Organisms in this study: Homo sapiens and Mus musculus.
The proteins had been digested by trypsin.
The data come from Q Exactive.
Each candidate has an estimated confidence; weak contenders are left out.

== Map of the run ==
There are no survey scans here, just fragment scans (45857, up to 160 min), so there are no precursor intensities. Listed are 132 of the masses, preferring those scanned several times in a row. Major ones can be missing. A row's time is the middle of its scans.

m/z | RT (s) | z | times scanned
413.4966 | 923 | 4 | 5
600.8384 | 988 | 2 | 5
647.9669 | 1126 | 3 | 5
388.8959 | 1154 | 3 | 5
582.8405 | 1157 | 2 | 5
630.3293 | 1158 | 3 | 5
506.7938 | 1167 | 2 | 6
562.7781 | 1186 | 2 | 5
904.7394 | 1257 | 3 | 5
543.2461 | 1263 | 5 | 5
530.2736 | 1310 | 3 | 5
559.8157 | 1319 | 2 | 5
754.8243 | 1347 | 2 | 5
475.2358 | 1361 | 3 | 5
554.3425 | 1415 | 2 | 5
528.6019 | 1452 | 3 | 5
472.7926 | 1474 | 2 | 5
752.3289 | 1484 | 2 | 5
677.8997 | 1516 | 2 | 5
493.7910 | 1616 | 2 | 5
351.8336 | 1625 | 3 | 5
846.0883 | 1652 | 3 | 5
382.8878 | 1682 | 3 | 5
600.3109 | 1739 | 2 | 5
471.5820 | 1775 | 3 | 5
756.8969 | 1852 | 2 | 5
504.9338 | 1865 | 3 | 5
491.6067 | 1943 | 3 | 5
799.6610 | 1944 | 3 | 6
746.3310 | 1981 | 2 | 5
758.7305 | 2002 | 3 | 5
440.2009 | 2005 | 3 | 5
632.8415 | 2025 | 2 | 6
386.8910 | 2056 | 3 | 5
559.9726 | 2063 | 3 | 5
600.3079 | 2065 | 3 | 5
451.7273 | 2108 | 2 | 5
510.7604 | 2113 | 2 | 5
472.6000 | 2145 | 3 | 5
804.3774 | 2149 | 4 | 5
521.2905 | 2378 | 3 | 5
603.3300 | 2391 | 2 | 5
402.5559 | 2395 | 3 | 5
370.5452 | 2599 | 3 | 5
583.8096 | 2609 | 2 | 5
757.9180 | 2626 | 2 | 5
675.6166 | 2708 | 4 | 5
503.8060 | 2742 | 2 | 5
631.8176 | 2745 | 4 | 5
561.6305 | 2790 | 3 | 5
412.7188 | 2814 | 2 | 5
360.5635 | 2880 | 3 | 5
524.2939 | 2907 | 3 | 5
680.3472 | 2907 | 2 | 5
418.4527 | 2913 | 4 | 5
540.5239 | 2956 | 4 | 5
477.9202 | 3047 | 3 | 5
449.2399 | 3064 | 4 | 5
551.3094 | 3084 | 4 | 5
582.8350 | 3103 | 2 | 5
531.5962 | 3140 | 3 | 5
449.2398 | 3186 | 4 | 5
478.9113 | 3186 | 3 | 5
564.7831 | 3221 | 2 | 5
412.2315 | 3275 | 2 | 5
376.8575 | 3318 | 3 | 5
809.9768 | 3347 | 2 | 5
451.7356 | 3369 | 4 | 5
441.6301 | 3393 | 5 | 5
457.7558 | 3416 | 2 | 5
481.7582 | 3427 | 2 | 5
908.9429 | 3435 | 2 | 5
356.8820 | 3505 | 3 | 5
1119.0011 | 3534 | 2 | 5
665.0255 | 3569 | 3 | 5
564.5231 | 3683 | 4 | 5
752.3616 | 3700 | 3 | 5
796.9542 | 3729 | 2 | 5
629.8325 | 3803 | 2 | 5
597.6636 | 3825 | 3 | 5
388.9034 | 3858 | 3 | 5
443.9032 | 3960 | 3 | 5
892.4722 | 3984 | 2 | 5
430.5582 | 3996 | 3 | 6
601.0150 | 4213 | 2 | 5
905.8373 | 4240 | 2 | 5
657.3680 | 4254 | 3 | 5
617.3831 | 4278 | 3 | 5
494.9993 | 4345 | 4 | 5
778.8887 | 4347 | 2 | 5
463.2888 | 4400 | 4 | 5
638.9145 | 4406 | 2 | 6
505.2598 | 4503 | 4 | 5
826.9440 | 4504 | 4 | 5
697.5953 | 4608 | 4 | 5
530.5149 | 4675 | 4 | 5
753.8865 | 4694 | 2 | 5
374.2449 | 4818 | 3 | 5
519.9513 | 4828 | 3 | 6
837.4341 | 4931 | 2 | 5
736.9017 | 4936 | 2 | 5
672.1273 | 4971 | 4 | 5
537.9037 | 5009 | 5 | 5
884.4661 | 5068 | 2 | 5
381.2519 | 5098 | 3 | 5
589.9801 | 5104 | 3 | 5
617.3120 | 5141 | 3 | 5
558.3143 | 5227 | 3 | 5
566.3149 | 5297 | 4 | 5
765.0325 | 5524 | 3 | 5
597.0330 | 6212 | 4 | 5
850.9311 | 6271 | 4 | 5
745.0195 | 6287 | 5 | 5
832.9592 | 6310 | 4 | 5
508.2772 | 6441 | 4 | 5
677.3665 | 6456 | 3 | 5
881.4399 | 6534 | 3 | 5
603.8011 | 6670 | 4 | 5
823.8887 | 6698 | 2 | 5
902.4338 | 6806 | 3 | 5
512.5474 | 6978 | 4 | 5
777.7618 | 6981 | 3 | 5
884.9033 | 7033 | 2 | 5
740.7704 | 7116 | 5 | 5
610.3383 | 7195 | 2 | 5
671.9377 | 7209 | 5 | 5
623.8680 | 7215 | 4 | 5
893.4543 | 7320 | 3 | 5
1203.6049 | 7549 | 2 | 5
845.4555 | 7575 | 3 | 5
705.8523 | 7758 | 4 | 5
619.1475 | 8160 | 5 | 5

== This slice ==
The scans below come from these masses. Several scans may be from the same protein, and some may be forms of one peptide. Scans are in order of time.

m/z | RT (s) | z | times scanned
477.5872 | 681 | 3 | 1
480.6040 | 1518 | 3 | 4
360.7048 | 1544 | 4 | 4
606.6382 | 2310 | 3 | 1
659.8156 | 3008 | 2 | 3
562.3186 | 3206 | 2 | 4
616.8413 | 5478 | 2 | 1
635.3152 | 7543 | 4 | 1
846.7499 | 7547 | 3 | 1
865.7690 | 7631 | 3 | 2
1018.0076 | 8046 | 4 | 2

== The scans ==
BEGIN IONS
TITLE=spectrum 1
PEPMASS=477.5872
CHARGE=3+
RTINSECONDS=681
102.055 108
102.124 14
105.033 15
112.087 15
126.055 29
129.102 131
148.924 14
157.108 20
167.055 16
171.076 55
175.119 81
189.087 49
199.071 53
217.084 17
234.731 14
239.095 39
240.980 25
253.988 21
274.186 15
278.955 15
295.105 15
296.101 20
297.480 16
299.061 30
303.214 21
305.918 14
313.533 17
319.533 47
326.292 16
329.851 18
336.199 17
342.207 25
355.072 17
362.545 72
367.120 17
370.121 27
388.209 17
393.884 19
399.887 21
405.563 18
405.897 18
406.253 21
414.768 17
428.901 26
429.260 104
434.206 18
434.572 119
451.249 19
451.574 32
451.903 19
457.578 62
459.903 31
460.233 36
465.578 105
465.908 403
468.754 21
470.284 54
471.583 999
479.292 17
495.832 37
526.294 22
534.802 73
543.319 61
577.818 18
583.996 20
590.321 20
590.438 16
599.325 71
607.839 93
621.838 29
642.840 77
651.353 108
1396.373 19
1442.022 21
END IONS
Proposed peptide: ESEEQKRNRVR - 0.99
Protein: Glutamate dehydrogenase 1, mitochondrial (GLUD1, P00367) (or a close relative)
Assignments: 175.119 = y1 | 274.186 = y2 | 414.768 = y6(2+) | 543.319 = y8(2+) | 362.545 = y8(3+) | 607.839 = y9(2+) | 405.563 = y9(3+) | 651.353 = y10(2+) | 434.572 = y10(3+) | 217.084 = b2 | 157.108 = y1-H2O | 342.207 = y5-NH3(2+) | 406.253 = y6-NH3(2+) | 470.284 = y7-NH3(2+) | 534.802 = y8-NH3(2+) | 599.325 = y9-NH3(2+) | 642.840 = y10-NH3(2+) | 199.071 = b2-H2O | 102.055 = a1 | 189.087 = a2 | 471.583 = precursor-H2O(3+) | 112.087 = imm. R-NH3 | 405.897 = y9(3+) M+1

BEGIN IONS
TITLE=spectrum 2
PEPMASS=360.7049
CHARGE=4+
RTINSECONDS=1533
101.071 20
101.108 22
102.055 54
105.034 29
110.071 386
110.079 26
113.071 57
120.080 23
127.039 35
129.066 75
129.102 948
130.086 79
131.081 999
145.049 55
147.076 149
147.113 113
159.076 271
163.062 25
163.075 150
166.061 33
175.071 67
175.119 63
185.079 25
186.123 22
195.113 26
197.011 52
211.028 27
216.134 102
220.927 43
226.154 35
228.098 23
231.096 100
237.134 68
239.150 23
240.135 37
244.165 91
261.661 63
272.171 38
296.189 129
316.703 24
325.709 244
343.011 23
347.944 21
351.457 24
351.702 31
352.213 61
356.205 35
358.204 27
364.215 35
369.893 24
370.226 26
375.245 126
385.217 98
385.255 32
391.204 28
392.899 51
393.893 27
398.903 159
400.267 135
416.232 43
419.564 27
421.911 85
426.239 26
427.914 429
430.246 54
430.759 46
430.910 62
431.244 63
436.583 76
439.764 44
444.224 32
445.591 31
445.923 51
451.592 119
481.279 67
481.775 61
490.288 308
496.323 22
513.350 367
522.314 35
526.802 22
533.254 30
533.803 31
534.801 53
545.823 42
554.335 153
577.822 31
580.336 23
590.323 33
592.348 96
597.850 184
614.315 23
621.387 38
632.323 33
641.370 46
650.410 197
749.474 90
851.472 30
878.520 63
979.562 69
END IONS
Proposed peptide: SASSKTEVHIRPK - 0.99
Protein: Cytosol aminopeptidase (LAP3, P28838)
Assignments: 147.113 = y1 | 244.165 = y2 | 400.267 = y3 | 513.350 = y4 | 650.410 = y5 | 325.709 = y5(2+) | 749.474 = y6 | 375.245 = y6(2+) | 878.520 = y7 | 439.764 = y7(2+) | 979.562 = y8 | 490.288 = y8(2+) | 554.335 = y9(2+) | 369.893 = y9(3+) | 597.850 = y10(2+) | 398.903 = y10(3+) | 641.370 = y11(2+) | 427.914 = y11(3+) | 451.592 = y12(3+) | 159.076 = b2 | 129.102 = y1-H2O | 130.086 = y1-NH3 | 226.154 = y2-H2O | 496.323 = y4-NH3 | 430.759 = y7-H2O(2+) | 481.279 = y8-H2O(2+) | 481.775 = y8-NH3(2+) | 545.823 = y9-NH3(2+) | 228.098 = b3-H2O | 131.081 = a2 | 356.205 = precursor-H2O(4+) | 147.076 = int(SS-CO) | 175.071 = int(SS) | 216.134 = int(SK) | 231.096 = int(TE) | 237.134 = int(VH) | 101.108 = imm. K | 102.055 = imm. E | 110.071 = imm. H | 370.226 = y9(3+) M+1

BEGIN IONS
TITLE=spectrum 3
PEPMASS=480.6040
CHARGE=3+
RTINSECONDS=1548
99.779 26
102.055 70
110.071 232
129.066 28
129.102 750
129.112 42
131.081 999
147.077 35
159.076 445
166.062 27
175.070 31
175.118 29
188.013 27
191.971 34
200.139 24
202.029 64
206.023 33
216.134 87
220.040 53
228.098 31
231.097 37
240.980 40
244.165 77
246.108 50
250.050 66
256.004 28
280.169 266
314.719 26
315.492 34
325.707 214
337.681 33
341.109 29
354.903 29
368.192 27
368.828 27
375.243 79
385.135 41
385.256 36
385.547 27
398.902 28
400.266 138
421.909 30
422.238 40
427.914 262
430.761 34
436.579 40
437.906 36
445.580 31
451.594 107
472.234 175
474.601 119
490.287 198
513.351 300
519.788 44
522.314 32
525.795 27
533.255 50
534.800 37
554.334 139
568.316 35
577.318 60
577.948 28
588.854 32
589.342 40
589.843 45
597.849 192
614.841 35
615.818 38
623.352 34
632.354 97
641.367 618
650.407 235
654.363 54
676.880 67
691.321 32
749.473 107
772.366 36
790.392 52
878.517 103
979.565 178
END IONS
The same neutral mass as scan 2, at another charge and at about the same time. The peaks in common include that scan's y8, y8(2+), y9(2+), y10(2+), y10(3+), y11(2+), y11(3+) and y12(3+).
Proposed peptide: SASSKTEVHIRPK - 0.99
Protein: Cytosol aminopeptidase (LAP3, P28838)
Assignments: 244.165 = y2 | 400.266 = y3 | 513.351 = y4 | 650.407 = y5 | 325.707 = y5(2+) | 749.473 = y6 | 375.243 = y6(2+) | 878.517 = y7 | 979.565 = y8 | 490.287 = y8(2+) | 554.334 = y9(2+) | 597.849 = y10(2+) | 398.902 = y10(3+) | 641.367 = y11(2+) | 427.914 = y11(3+) | 676.880 = y12(2+) | 451.594 = y12(3+) | 159.076 = b2 | 246.108 = b3 | 691.321 = b7 | 790.392 = b8 | 129.102 = y1-H2O | 430.761 = y7-H2O(2+) | 589.342 = y10-NH3(2+) | 632.354 = y11-H2O(2+) | 228.098 = b3-H2O | 131.081 = a2 | 474.601 = precursor-H2O(3+) | 147.077 = int(SS-CO) | 175.070 = int(SS) | 216.134 = int(SK) | 231.097 = int(TE) | 102.055 = imm. E | 110.071 = imm. H | 129.112 = imm. R | 589.843 = y10-NH3(2+) M+1

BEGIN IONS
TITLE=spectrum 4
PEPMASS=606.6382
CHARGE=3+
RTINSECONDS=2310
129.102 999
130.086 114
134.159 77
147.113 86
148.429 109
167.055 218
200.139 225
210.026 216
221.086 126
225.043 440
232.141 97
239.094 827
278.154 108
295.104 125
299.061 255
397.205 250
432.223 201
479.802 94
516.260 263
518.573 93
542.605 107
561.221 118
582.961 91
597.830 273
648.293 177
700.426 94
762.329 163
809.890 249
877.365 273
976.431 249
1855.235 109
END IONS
Proposed peptide: AKN[Deamidated]GKTIQVDNTDAEGR - 0.85 or another sequence or form - 0.15
Protein: Cytosol aminopeptidase (LAP3, P28838)
Assignments: 232.141 = y2 | 432.223 = y4 | 648.293 = y6 | 762.329 = y7 | 877.365 = y8 | 976.431 = y9 | 809.890 = y15(2+) | 582.961 = y16(3+) | 200.139 = b2

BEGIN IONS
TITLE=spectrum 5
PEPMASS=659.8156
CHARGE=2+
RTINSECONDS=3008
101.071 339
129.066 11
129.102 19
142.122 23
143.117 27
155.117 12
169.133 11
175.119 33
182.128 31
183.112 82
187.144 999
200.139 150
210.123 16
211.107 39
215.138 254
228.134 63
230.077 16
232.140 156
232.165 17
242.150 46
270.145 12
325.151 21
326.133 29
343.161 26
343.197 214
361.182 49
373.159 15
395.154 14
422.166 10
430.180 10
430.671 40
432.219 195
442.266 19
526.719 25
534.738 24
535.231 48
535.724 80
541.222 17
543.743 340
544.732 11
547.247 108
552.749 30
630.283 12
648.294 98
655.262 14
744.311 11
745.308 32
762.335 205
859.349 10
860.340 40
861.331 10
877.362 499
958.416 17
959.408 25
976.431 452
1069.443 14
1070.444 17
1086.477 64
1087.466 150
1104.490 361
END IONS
Against scan 4, the neutral mass is about 499.28 Da lighter. The peaks in common include that scan's y2, y4, y6, y7, y8 and y9.
Proposed peptide: TIQVDNTDAEGR - 0.99
Protein: Cytosol aminopeptidase (LAP3, P28838)
Assignments: 175.119 = y1 | 232.140 = y2 | 361.182 = y3 | 432.219 = y4 | 547.247 = y5 | 648.294 = y6 | 762.335 = y7 | 877.362 = y8 | 976.431 = y9 | 1104.490 = y10 | 552.749 = y10(2+) | 215.138 = b2 | 343.197 = b3 | 442.266 = b4 | 630.283 = y6-H2O | 745.308 = y7-NH3 | 373.159 = y7-NH3(2+) | 859.349 = y8-H2O | 860.340 = y8-NH3 | 430.180 = y8-H2O(2+) | 430.671 = y8-NH3(2+) | 958.416 = y9-H2O | 959.408 = y9-NH3 | 1086.477 = y10-H2O | 1087.466 = y10-NH3 | 543.743 = y10-H2O(2+) | 187.144 = a2 | 200.139 = int(QV-CO) | 228.134 = int(QV) | 230.077 = int(DN) | 242.150 = int(IQ) | 343.161 = int(QVD) | 101.071 = imm. Q

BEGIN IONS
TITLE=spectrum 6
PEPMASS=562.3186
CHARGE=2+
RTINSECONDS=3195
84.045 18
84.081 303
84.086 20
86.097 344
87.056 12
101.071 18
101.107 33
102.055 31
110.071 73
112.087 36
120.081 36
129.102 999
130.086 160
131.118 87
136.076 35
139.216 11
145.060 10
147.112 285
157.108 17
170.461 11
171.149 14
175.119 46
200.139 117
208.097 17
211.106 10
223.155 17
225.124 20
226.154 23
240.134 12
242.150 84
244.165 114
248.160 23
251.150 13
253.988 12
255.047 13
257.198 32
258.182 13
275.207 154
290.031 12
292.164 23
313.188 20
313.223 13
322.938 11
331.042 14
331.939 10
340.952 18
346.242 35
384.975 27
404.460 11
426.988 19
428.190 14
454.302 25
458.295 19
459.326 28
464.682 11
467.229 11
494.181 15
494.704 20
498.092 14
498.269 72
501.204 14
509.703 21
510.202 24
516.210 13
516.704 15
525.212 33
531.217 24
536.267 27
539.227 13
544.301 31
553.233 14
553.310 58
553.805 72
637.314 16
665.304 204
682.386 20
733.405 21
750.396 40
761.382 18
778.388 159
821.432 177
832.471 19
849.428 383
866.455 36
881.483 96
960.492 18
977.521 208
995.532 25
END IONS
Proposed peptide: RFTMELAKK - 0.99
Protein: Glutamate dehydrogenase 1, mitochondrial (GLUD1, P00367) (or a close relative)
Assignments: 147.112 = y1 | 275.207 = y2 | 346.242 = y3 | 459.326 = y4 | 536.267 = b4 | 665.304 = b5 | 778.388 = b6 | 849.428 = b7 | 977.521 = b8 | 129.102 = y1-H2O | 130.086 = y1-NH3 | 257.198 = y2-H2O | 258.182 = y2-NH3 | 960.492 = b8-NH3 | 637.314 = a5 | 750.396 = a6 | 821.432 = a7 | 553.310 = precursor-H2O(2+) | 553.805 = precursor-NH3(2+) | 313.223 = int(LAK) | 84.045 = imm. E-H2O | 84.081 = imm. K-NH3 | 86.097 = imm. L/I | 101.107 = imm. K | 102.055 = imm. E | 112.087 = imm. R-NH3 | 120.081 = imm. F

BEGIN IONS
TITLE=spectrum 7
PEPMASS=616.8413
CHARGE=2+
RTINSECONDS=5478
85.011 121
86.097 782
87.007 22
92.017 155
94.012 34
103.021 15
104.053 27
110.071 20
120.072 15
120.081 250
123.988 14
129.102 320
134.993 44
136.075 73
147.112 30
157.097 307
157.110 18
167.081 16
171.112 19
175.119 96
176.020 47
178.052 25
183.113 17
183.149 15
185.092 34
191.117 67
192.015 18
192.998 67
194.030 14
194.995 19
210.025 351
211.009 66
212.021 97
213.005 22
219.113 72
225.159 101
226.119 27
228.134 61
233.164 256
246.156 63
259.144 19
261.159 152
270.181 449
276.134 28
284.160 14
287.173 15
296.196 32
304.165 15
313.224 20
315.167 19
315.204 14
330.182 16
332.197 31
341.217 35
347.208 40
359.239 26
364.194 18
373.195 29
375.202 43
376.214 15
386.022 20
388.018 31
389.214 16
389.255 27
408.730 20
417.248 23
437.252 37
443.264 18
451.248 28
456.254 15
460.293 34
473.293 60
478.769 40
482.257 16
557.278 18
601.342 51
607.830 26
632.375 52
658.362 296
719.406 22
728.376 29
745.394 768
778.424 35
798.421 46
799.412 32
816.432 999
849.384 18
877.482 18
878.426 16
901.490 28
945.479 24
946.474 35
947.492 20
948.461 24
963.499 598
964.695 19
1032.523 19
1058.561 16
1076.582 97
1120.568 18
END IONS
Proposed peptide: GVLFASGQNLAR - 0.99
Protein: Cytosol aminopeptidase (LAP3, P28838)
Assignments: 175.119 = y1 | 246.156 = y2 | 359.239 = y3 | 601.342 = y5 | 658.362 = y6 | 745.394 = y7 | 816.432 = y8 | 963.499 = y9 | 482.257 = y9(2+) | 1076.582 = y10 | 157.097 = b2 | 270.181 = b3 | 417.248 = b4 | 1058.561 = b11 | 157.110 = y1-H2O | 456.254 = y4-NH3 | 364.194 = y7-H2O(2+) | 798.421 = y8-H2O | 946.474 = y9-NH3 | 129.102 = a2 | 389.255 = a4 | 607.830 = precursor-H2O(2+) | 191.117 = int(FA-CO) | 219.113 = int(FA) | 228.134 = int(NL) | 233.164 = int(LF-CO) | 261.159 = int(LF) | 332.197 = int(LFA) | 86.097 = imm. L/I | 120.081 = imm. F
Further peaks fit a co-eluting peptide: YKNREPLMPSPQFIK (3+, m/z 616.67): 147.112 = y1 | 632.375 = y5 | 719.406 = y6 | 901.490 = b7 | 1032.523 = b8

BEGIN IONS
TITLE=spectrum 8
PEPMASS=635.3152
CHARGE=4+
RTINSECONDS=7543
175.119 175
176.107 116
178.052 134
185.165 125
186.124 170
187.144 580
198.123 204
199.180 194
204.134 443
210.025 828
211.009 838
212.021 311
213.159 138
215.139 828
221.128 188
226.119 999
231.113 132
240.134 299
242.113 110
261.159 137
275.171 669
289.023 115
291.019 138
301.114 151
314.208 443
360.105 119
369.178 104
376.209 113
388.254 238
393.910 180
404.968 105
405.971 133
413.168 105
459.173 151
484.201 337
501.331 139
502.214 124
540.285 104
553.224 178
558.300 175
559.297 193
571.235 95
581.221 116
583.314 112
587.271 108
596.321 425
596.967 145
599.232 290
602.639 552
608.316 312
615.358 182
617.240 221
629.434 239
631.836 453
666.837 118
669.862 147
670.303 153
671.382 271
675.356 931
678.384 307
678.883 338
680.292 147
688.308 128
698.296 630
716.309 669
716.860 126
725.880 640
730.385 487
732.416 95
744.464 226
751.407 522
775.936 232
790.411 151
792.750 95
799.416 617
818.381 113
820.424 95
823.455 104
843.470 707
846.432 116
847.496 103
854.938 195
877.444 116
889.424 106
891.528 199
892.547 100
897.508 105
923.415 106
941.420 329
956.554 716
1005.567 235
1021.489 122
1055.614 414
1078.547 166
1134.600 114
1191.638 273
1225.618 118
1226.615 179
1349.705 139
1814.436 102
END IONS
Proposed peptide: EKEDDVPQFTSAGENFDKLLAGK - 0.99
Protein: Cytosol aminopeptidase (LAP3, P28838)
Assignments: 204.134 = y2 | 275.171 = y3 | 388.254 = y4 | 629.434 = y6 | 744.464 = y7 | 891.528 = y8 | 1005.567 = y9 | 1191.638 = y11 | 596.321 = y11(2+) | 631.836 = y12(2+) | 1349.705 = y13 | 675.356 = y13(2+) | 725.880 = y14(2+) | 799.416 = y15(2+) | 608.316 = y17(3+) | 502.214 = b4 | 617.240 = b5 | 716.309 = b6 | 941.420 = b8 | 186.124 = y2-H2O | 559.297 = y10-NH3(2+) | 666.837 = y13-NH3(2+) | 790.411 = y15-H2O(2+) | 854.938 = y16-NH3(2+) | 240.134 = b2-H2O | 369.178 = b3-H2O | 484.201 = b4-H2O | 599.232 = b5-H2O | 698.296 = b6-H2O | 923.415 = b8-H2O | 301.114 = int(GEN) | 360.105 = int(EDD) | 459.173 = int(EDDV)

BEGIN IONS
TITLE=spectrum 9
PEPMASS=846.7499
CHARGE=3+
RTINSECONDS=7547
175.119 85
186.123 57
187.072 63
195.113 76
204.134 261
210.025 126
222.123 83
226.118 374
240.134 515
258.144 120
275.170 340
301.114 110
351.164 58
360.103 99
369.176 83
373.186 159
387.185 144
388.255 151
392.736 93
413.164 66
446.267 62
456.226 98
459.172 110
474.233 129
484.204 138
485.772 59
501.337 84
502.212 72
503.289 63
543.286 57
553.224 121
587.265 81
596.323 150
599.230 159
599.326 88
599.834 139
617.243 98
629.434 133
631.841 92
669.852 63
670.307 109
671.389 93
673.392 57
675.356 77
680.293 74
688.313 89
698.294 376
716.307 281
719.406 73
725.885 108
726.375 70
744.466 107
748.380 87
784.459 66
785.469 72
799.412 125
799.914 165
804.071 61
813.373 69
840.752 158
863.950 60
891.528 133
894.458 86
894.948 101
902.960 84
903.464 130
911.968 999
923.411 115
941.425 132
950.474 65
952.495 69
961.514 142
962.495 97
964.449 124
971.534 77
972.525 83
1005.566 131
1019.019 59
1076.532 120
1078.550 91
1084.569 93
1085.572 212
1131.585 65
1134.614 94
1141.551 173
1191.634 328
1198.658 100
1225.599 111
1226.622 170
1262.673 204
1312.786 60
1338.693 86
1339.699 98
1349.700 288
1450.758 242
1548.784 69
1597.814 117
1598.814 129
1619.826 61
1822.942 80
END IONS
The same neutral mass as scan 8, at another charge and at about the same time. Recurring here: that scan's y9, y11, y11(2+), y12(2+), y13, y13(2+), y14(2+) and y15(2+).
Proposed peptide: EKEDDVPQFTSAGENFDKLLAGK - 0.99
Protein: Cytosol aminopeptidase (LAP3, P28838)
Assignments: 204.134 = y2 | 275.170 = y3 | 388.255 = y4 | 501.337 = y5 | 629.434 = y6 | 744.466 = y7 | 891.528 = y8 | 446.267 = y8(2+) | 1005.566 = y9 | 503.289 = y9(2+) | 1134.614 = y10 | 1191.634 = y11 | 596.323 = y11(2+) | 1262.673 = y12 | 631.841 = y12(2+) | 1349.700 = y13 | 675.356 = y13(2+) | 1450.758 = y14 | 725.885 = y14(2+) | 1597.814 = y15 | 799.412 = y15(2+) | 1822.942 = y17 | 911.968 = y17(2+) | 961.514 = y18(2+) | 1019.019 = y19(2+) | 1076.532 = y20(2+) | 258.144 = b2 | 387.185 = b3 | 502.212 = b4 | 617.243 = b5 | 716.307 = b6 | 813.373 = b7 | 941.425 = b8 | 186.123 = y2-H2O | 902.960 = y17-H2O(2+) | 903.464 = y17-NH3(2+) | 952.495 = y18-H2O(2+) | 240.134 = b2-H2O | 369.176 = b3-H2O | 484.204 = b4-H2O | 599.230 = b5-H2O | 698.294 = b6-H2O | 923.411 = b8-H2O | 688.313 = a6 | 840.752 = precursor-H2O(3+) | 187.072 = int(GE) | 226.118 = int(PQ) | 301.114 = int(GEN) | 360.103 = int(EDD) | 373.186 = int(PQF) | 459.172 = int(EDDV) | 474.233 = int(PQFT) | 799.914 = y15(2+) M+1 | 1598.814 = y15 M+1

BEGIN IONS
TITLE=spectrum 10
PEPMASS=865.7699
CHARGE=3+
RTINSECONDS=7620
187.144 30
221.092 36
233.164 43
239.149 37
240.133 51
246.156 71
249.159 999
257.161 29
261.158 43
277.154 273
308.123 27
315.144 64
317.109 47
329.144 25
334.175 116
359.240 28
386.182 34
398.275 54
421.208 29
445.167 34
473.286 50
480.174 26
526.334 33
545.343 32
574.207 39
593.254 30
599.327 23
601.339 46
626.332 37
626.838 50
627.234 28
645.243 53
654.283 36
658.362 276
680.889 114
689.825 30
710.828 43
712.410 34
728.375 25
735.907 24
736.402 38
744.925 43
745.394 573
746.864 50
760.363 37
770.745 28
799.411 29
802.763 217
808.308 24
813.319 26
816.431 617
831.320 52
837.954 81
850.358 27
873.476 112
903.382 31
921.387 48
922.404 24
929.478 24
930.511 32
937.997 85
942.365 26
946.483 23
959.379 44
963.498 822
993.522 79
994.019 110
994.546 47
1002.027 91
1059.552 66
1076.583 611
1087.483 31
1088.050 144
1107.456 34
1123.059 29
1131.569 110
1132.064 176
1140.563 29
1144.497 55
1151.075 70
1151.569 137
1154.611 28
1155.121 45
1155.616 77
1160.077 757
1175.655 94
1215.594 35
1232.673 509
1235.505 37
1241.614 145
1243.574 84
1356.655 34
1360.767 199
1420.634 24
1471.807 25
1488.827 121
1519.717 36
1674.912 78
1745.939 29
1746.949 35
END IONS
Relative to scan 7, the neutral mass is about 1362.62 Da heavier. The peaks in common include scan 7's y2, y3, y5, y6, y7, y8, y9 and y10. Shifted by that mass: scan 7's b2 to 1519.717 (b14 here).
Proposed peptide: LYGSGDQEAWQKGVLFASGQNLAR - 0.99
Protein: Cytosol aminopeptidase (LAP3, P28838)
Assignments: 246.156 = y2 | 359.240 = y3 | 473.286 = y4 | 601.339 = y5 | 658.362 = y6 | 745.394 = y7 | 816.431 = y8 | 963.498 = y9 | 1076.583 = y10 | 1175.655 = y11 | 1232.673 = y12 | 1360.767 = y13 | 680.889 = y13(2+) | 1488.827 = y14 | 744.925 = y14(2+) | 1674.912 = y15 | 837.954 = y15(2+) | 1745.939 = y16 | 873.476 = y16(2+) | 937.997 = y17(2+) | 1002.027 = y18(2+) | 1088.050 = y20(2+) | 1131.569 = y21(2+) | 1160.077 = y22(2+) | 1241.614 = y23(2+) | 277.154 = b2 | 334.175 = b3 | 421.208 = b4 | 593.254 = b6 | 850.358 = b8 | 921.387 = b9 | 1420.634 = b13 | 710.828 = b13(2+) | 1519.717 = b14 | 760.363 = b14(2+) | 728.375 = y7-NH3 | 799.411 = y8-NH3 | 946.483 = y9-NH3 | 1471.807 = y14-NH3 | 735.907 = y14-H2O(2+) | 736.402 = y14-NH3(2+) | 929.478 = y17-NH3(2+) | 993.522 = y18-NH3(2+) | 1123.059 = y21-NH3(2+) | 1151.075 = y22-H2O(2+) | 1151.569 = y22-NH3(2+) | 903.382 = b9-H2O | 249.159 = a2 | 221.092 = int(YG) | 233.164 = int(LF-CO) | 257.161 = int(QK) | 261.158 = int(LF) | 308.123 = int(YGS) | 315.144 = int(WQ) | 317.109 = int(GSGD) | 329.144 = int(QEA) | 386.182 = int(AWQ) | 398.275 = int(KGVL) | 994.019 = y18-NH3(2+) M+1 | 1132.064 = y21(2+) M+1 | 1746.949 = y16 M+1

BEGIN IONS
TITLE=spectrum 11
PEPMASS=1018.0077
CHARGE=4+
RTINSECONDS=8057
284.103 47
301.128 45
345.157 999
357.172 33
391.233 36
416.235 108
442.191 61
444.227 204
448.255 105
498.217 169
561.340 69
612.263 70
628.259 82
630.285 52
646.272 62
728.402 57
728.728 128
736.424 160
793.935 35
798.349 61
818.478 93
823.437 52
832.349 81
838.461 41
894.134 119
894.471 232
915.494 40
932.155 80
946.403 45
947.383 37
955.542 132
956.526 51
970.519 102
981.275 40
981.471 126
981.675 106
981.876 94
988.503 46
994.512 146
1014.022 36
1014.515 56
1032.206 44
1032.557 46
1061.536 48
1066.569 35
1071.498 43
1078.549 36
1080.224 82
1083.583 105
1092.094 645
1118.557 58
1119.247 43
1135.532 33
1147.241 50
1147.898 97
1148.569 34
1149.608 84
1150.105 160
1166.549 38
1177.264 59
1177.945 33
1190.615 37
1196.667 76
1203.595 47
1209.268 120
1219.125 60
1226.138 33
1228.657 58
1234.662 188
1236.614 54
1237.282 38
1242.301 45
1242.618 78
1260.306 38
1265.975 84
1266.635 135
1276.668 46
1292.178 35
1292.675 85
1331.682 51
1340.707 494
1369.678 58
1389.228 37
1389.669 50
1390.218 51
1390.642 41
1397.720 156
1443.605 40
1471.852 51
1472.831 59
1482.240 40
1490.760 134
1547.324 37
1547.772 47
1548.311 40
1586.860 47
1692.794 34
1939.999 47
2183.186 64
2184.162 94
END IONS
Proposed peptide: C[Carbamidomethyl]IAVGESDGSIWNPDGIDPKELEDFKLQHGSILGFPK - 0.99
Protein: Glutamate dehydrogenase 1, mitochondrial (GLUD1, P00367) (or a close relative)
Assignments: 391.233 = y3 | 448.255 = y4 | 561.340 = y5 | 818.478 = y8 | 955.542 = y9 | 1083.583 = y10 | 1196.667 = y11 | 1471.852 = y13 | 736.424 = y13(2+) | 1586.860 = y14 | 793.935 = y14(2+) | 2183.186 = y19 | 1092.094 = y19(2+) | 728.402 = y19(3+) | 1149.608 = y20(2+) | 1234.662 = y22(2+) | 823.437 = y22(3+) | 1292.178 = y23(2+) | 1340.707 = y24(2+) | 894.134 = y24(3+) | 1397.720 = y25(2+) | 932.155 = y25(3+) | 1490.760 = y26(2+) | 1547.324 = y27(2+) | 1147.241 = y31(3+) | 1209.268 = y33(3+) | 1242.301 = y34(3+) | 1265.975 = y35(3+) | 345.157 = b3 | 444.227 = b4 | 630.285 = b6 | 832.349 = b8 | 1066.569 = y10-NH3 | 1939.999 = y17-H2O | 970.519 = y17-H2O(2+) | 1226.138 = y22-NH3(2+) | 1331.682 = y24-H2O(2+) | 1389.228 = y25-NH3(2+) | 1482.240 = y26-NH3(2+) | 1071.498 = b11-H2O | 416.235 = a4 | 301.128 = int(WN) | 498.217 = int(PDGID) | 894.471 = y24(3+) M+1 | 1150.105 = y20(2+) M+1 | 1292.675 = y23(2+) M+1

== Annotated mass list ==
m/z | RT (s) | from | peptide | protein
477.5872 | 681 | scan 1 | ESEEQKRNRVR | GLUD1 (or a close relative)
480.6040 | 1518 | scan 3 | SASSKTEVHIRPK | LAP3
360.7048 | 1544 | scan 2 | SASSKTEVHIRPK | LAP3
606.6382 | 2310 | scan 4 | AKN[Deamidated]GKTIQVDNTDAEGR | LAP3
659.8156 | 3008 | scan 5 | TIQVDNTDAEGR | LAP3
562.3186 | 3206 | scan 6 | RFTMELAKK | GLUD1 (or a close relative)
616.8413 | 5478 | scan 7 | GVLFASGQNLAR | LAP3
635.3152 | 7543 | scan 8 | EKEDDVPQFTSAGENFDKLLAGK | LAP3
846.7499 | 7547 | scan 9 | EKEDDVPQFTSAGENFDKLLAGK | LAP3
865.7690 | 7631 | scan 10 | LYGSGDQEAWQKGVLFASGQNLAR | LAP3
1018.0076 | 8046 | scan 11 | C[Carbamidomethyl]IAVGESDGSIWNPDGIDPKELEDFKLQHGSILGFPK | GLUD1 (or a close relative)

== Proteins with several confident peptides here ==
- Scans 1, 6 and 11: 3 peptides of Glutamate dehydrogenase 1, mitochondrial (GLUD1, P00367). These scans cover residues 93-103, 204-212 and 327-363 of its 558 residues. Each could also come from a close relative.
- Scans 2, 3, 4, 5, 7, 8, 9 and 10: 6 peptides of Cytosol aminopeptidase (LAP3, P28838). These scans cover residues 44-66, 177-200, 225-237 and 352-368 of its 519 residues.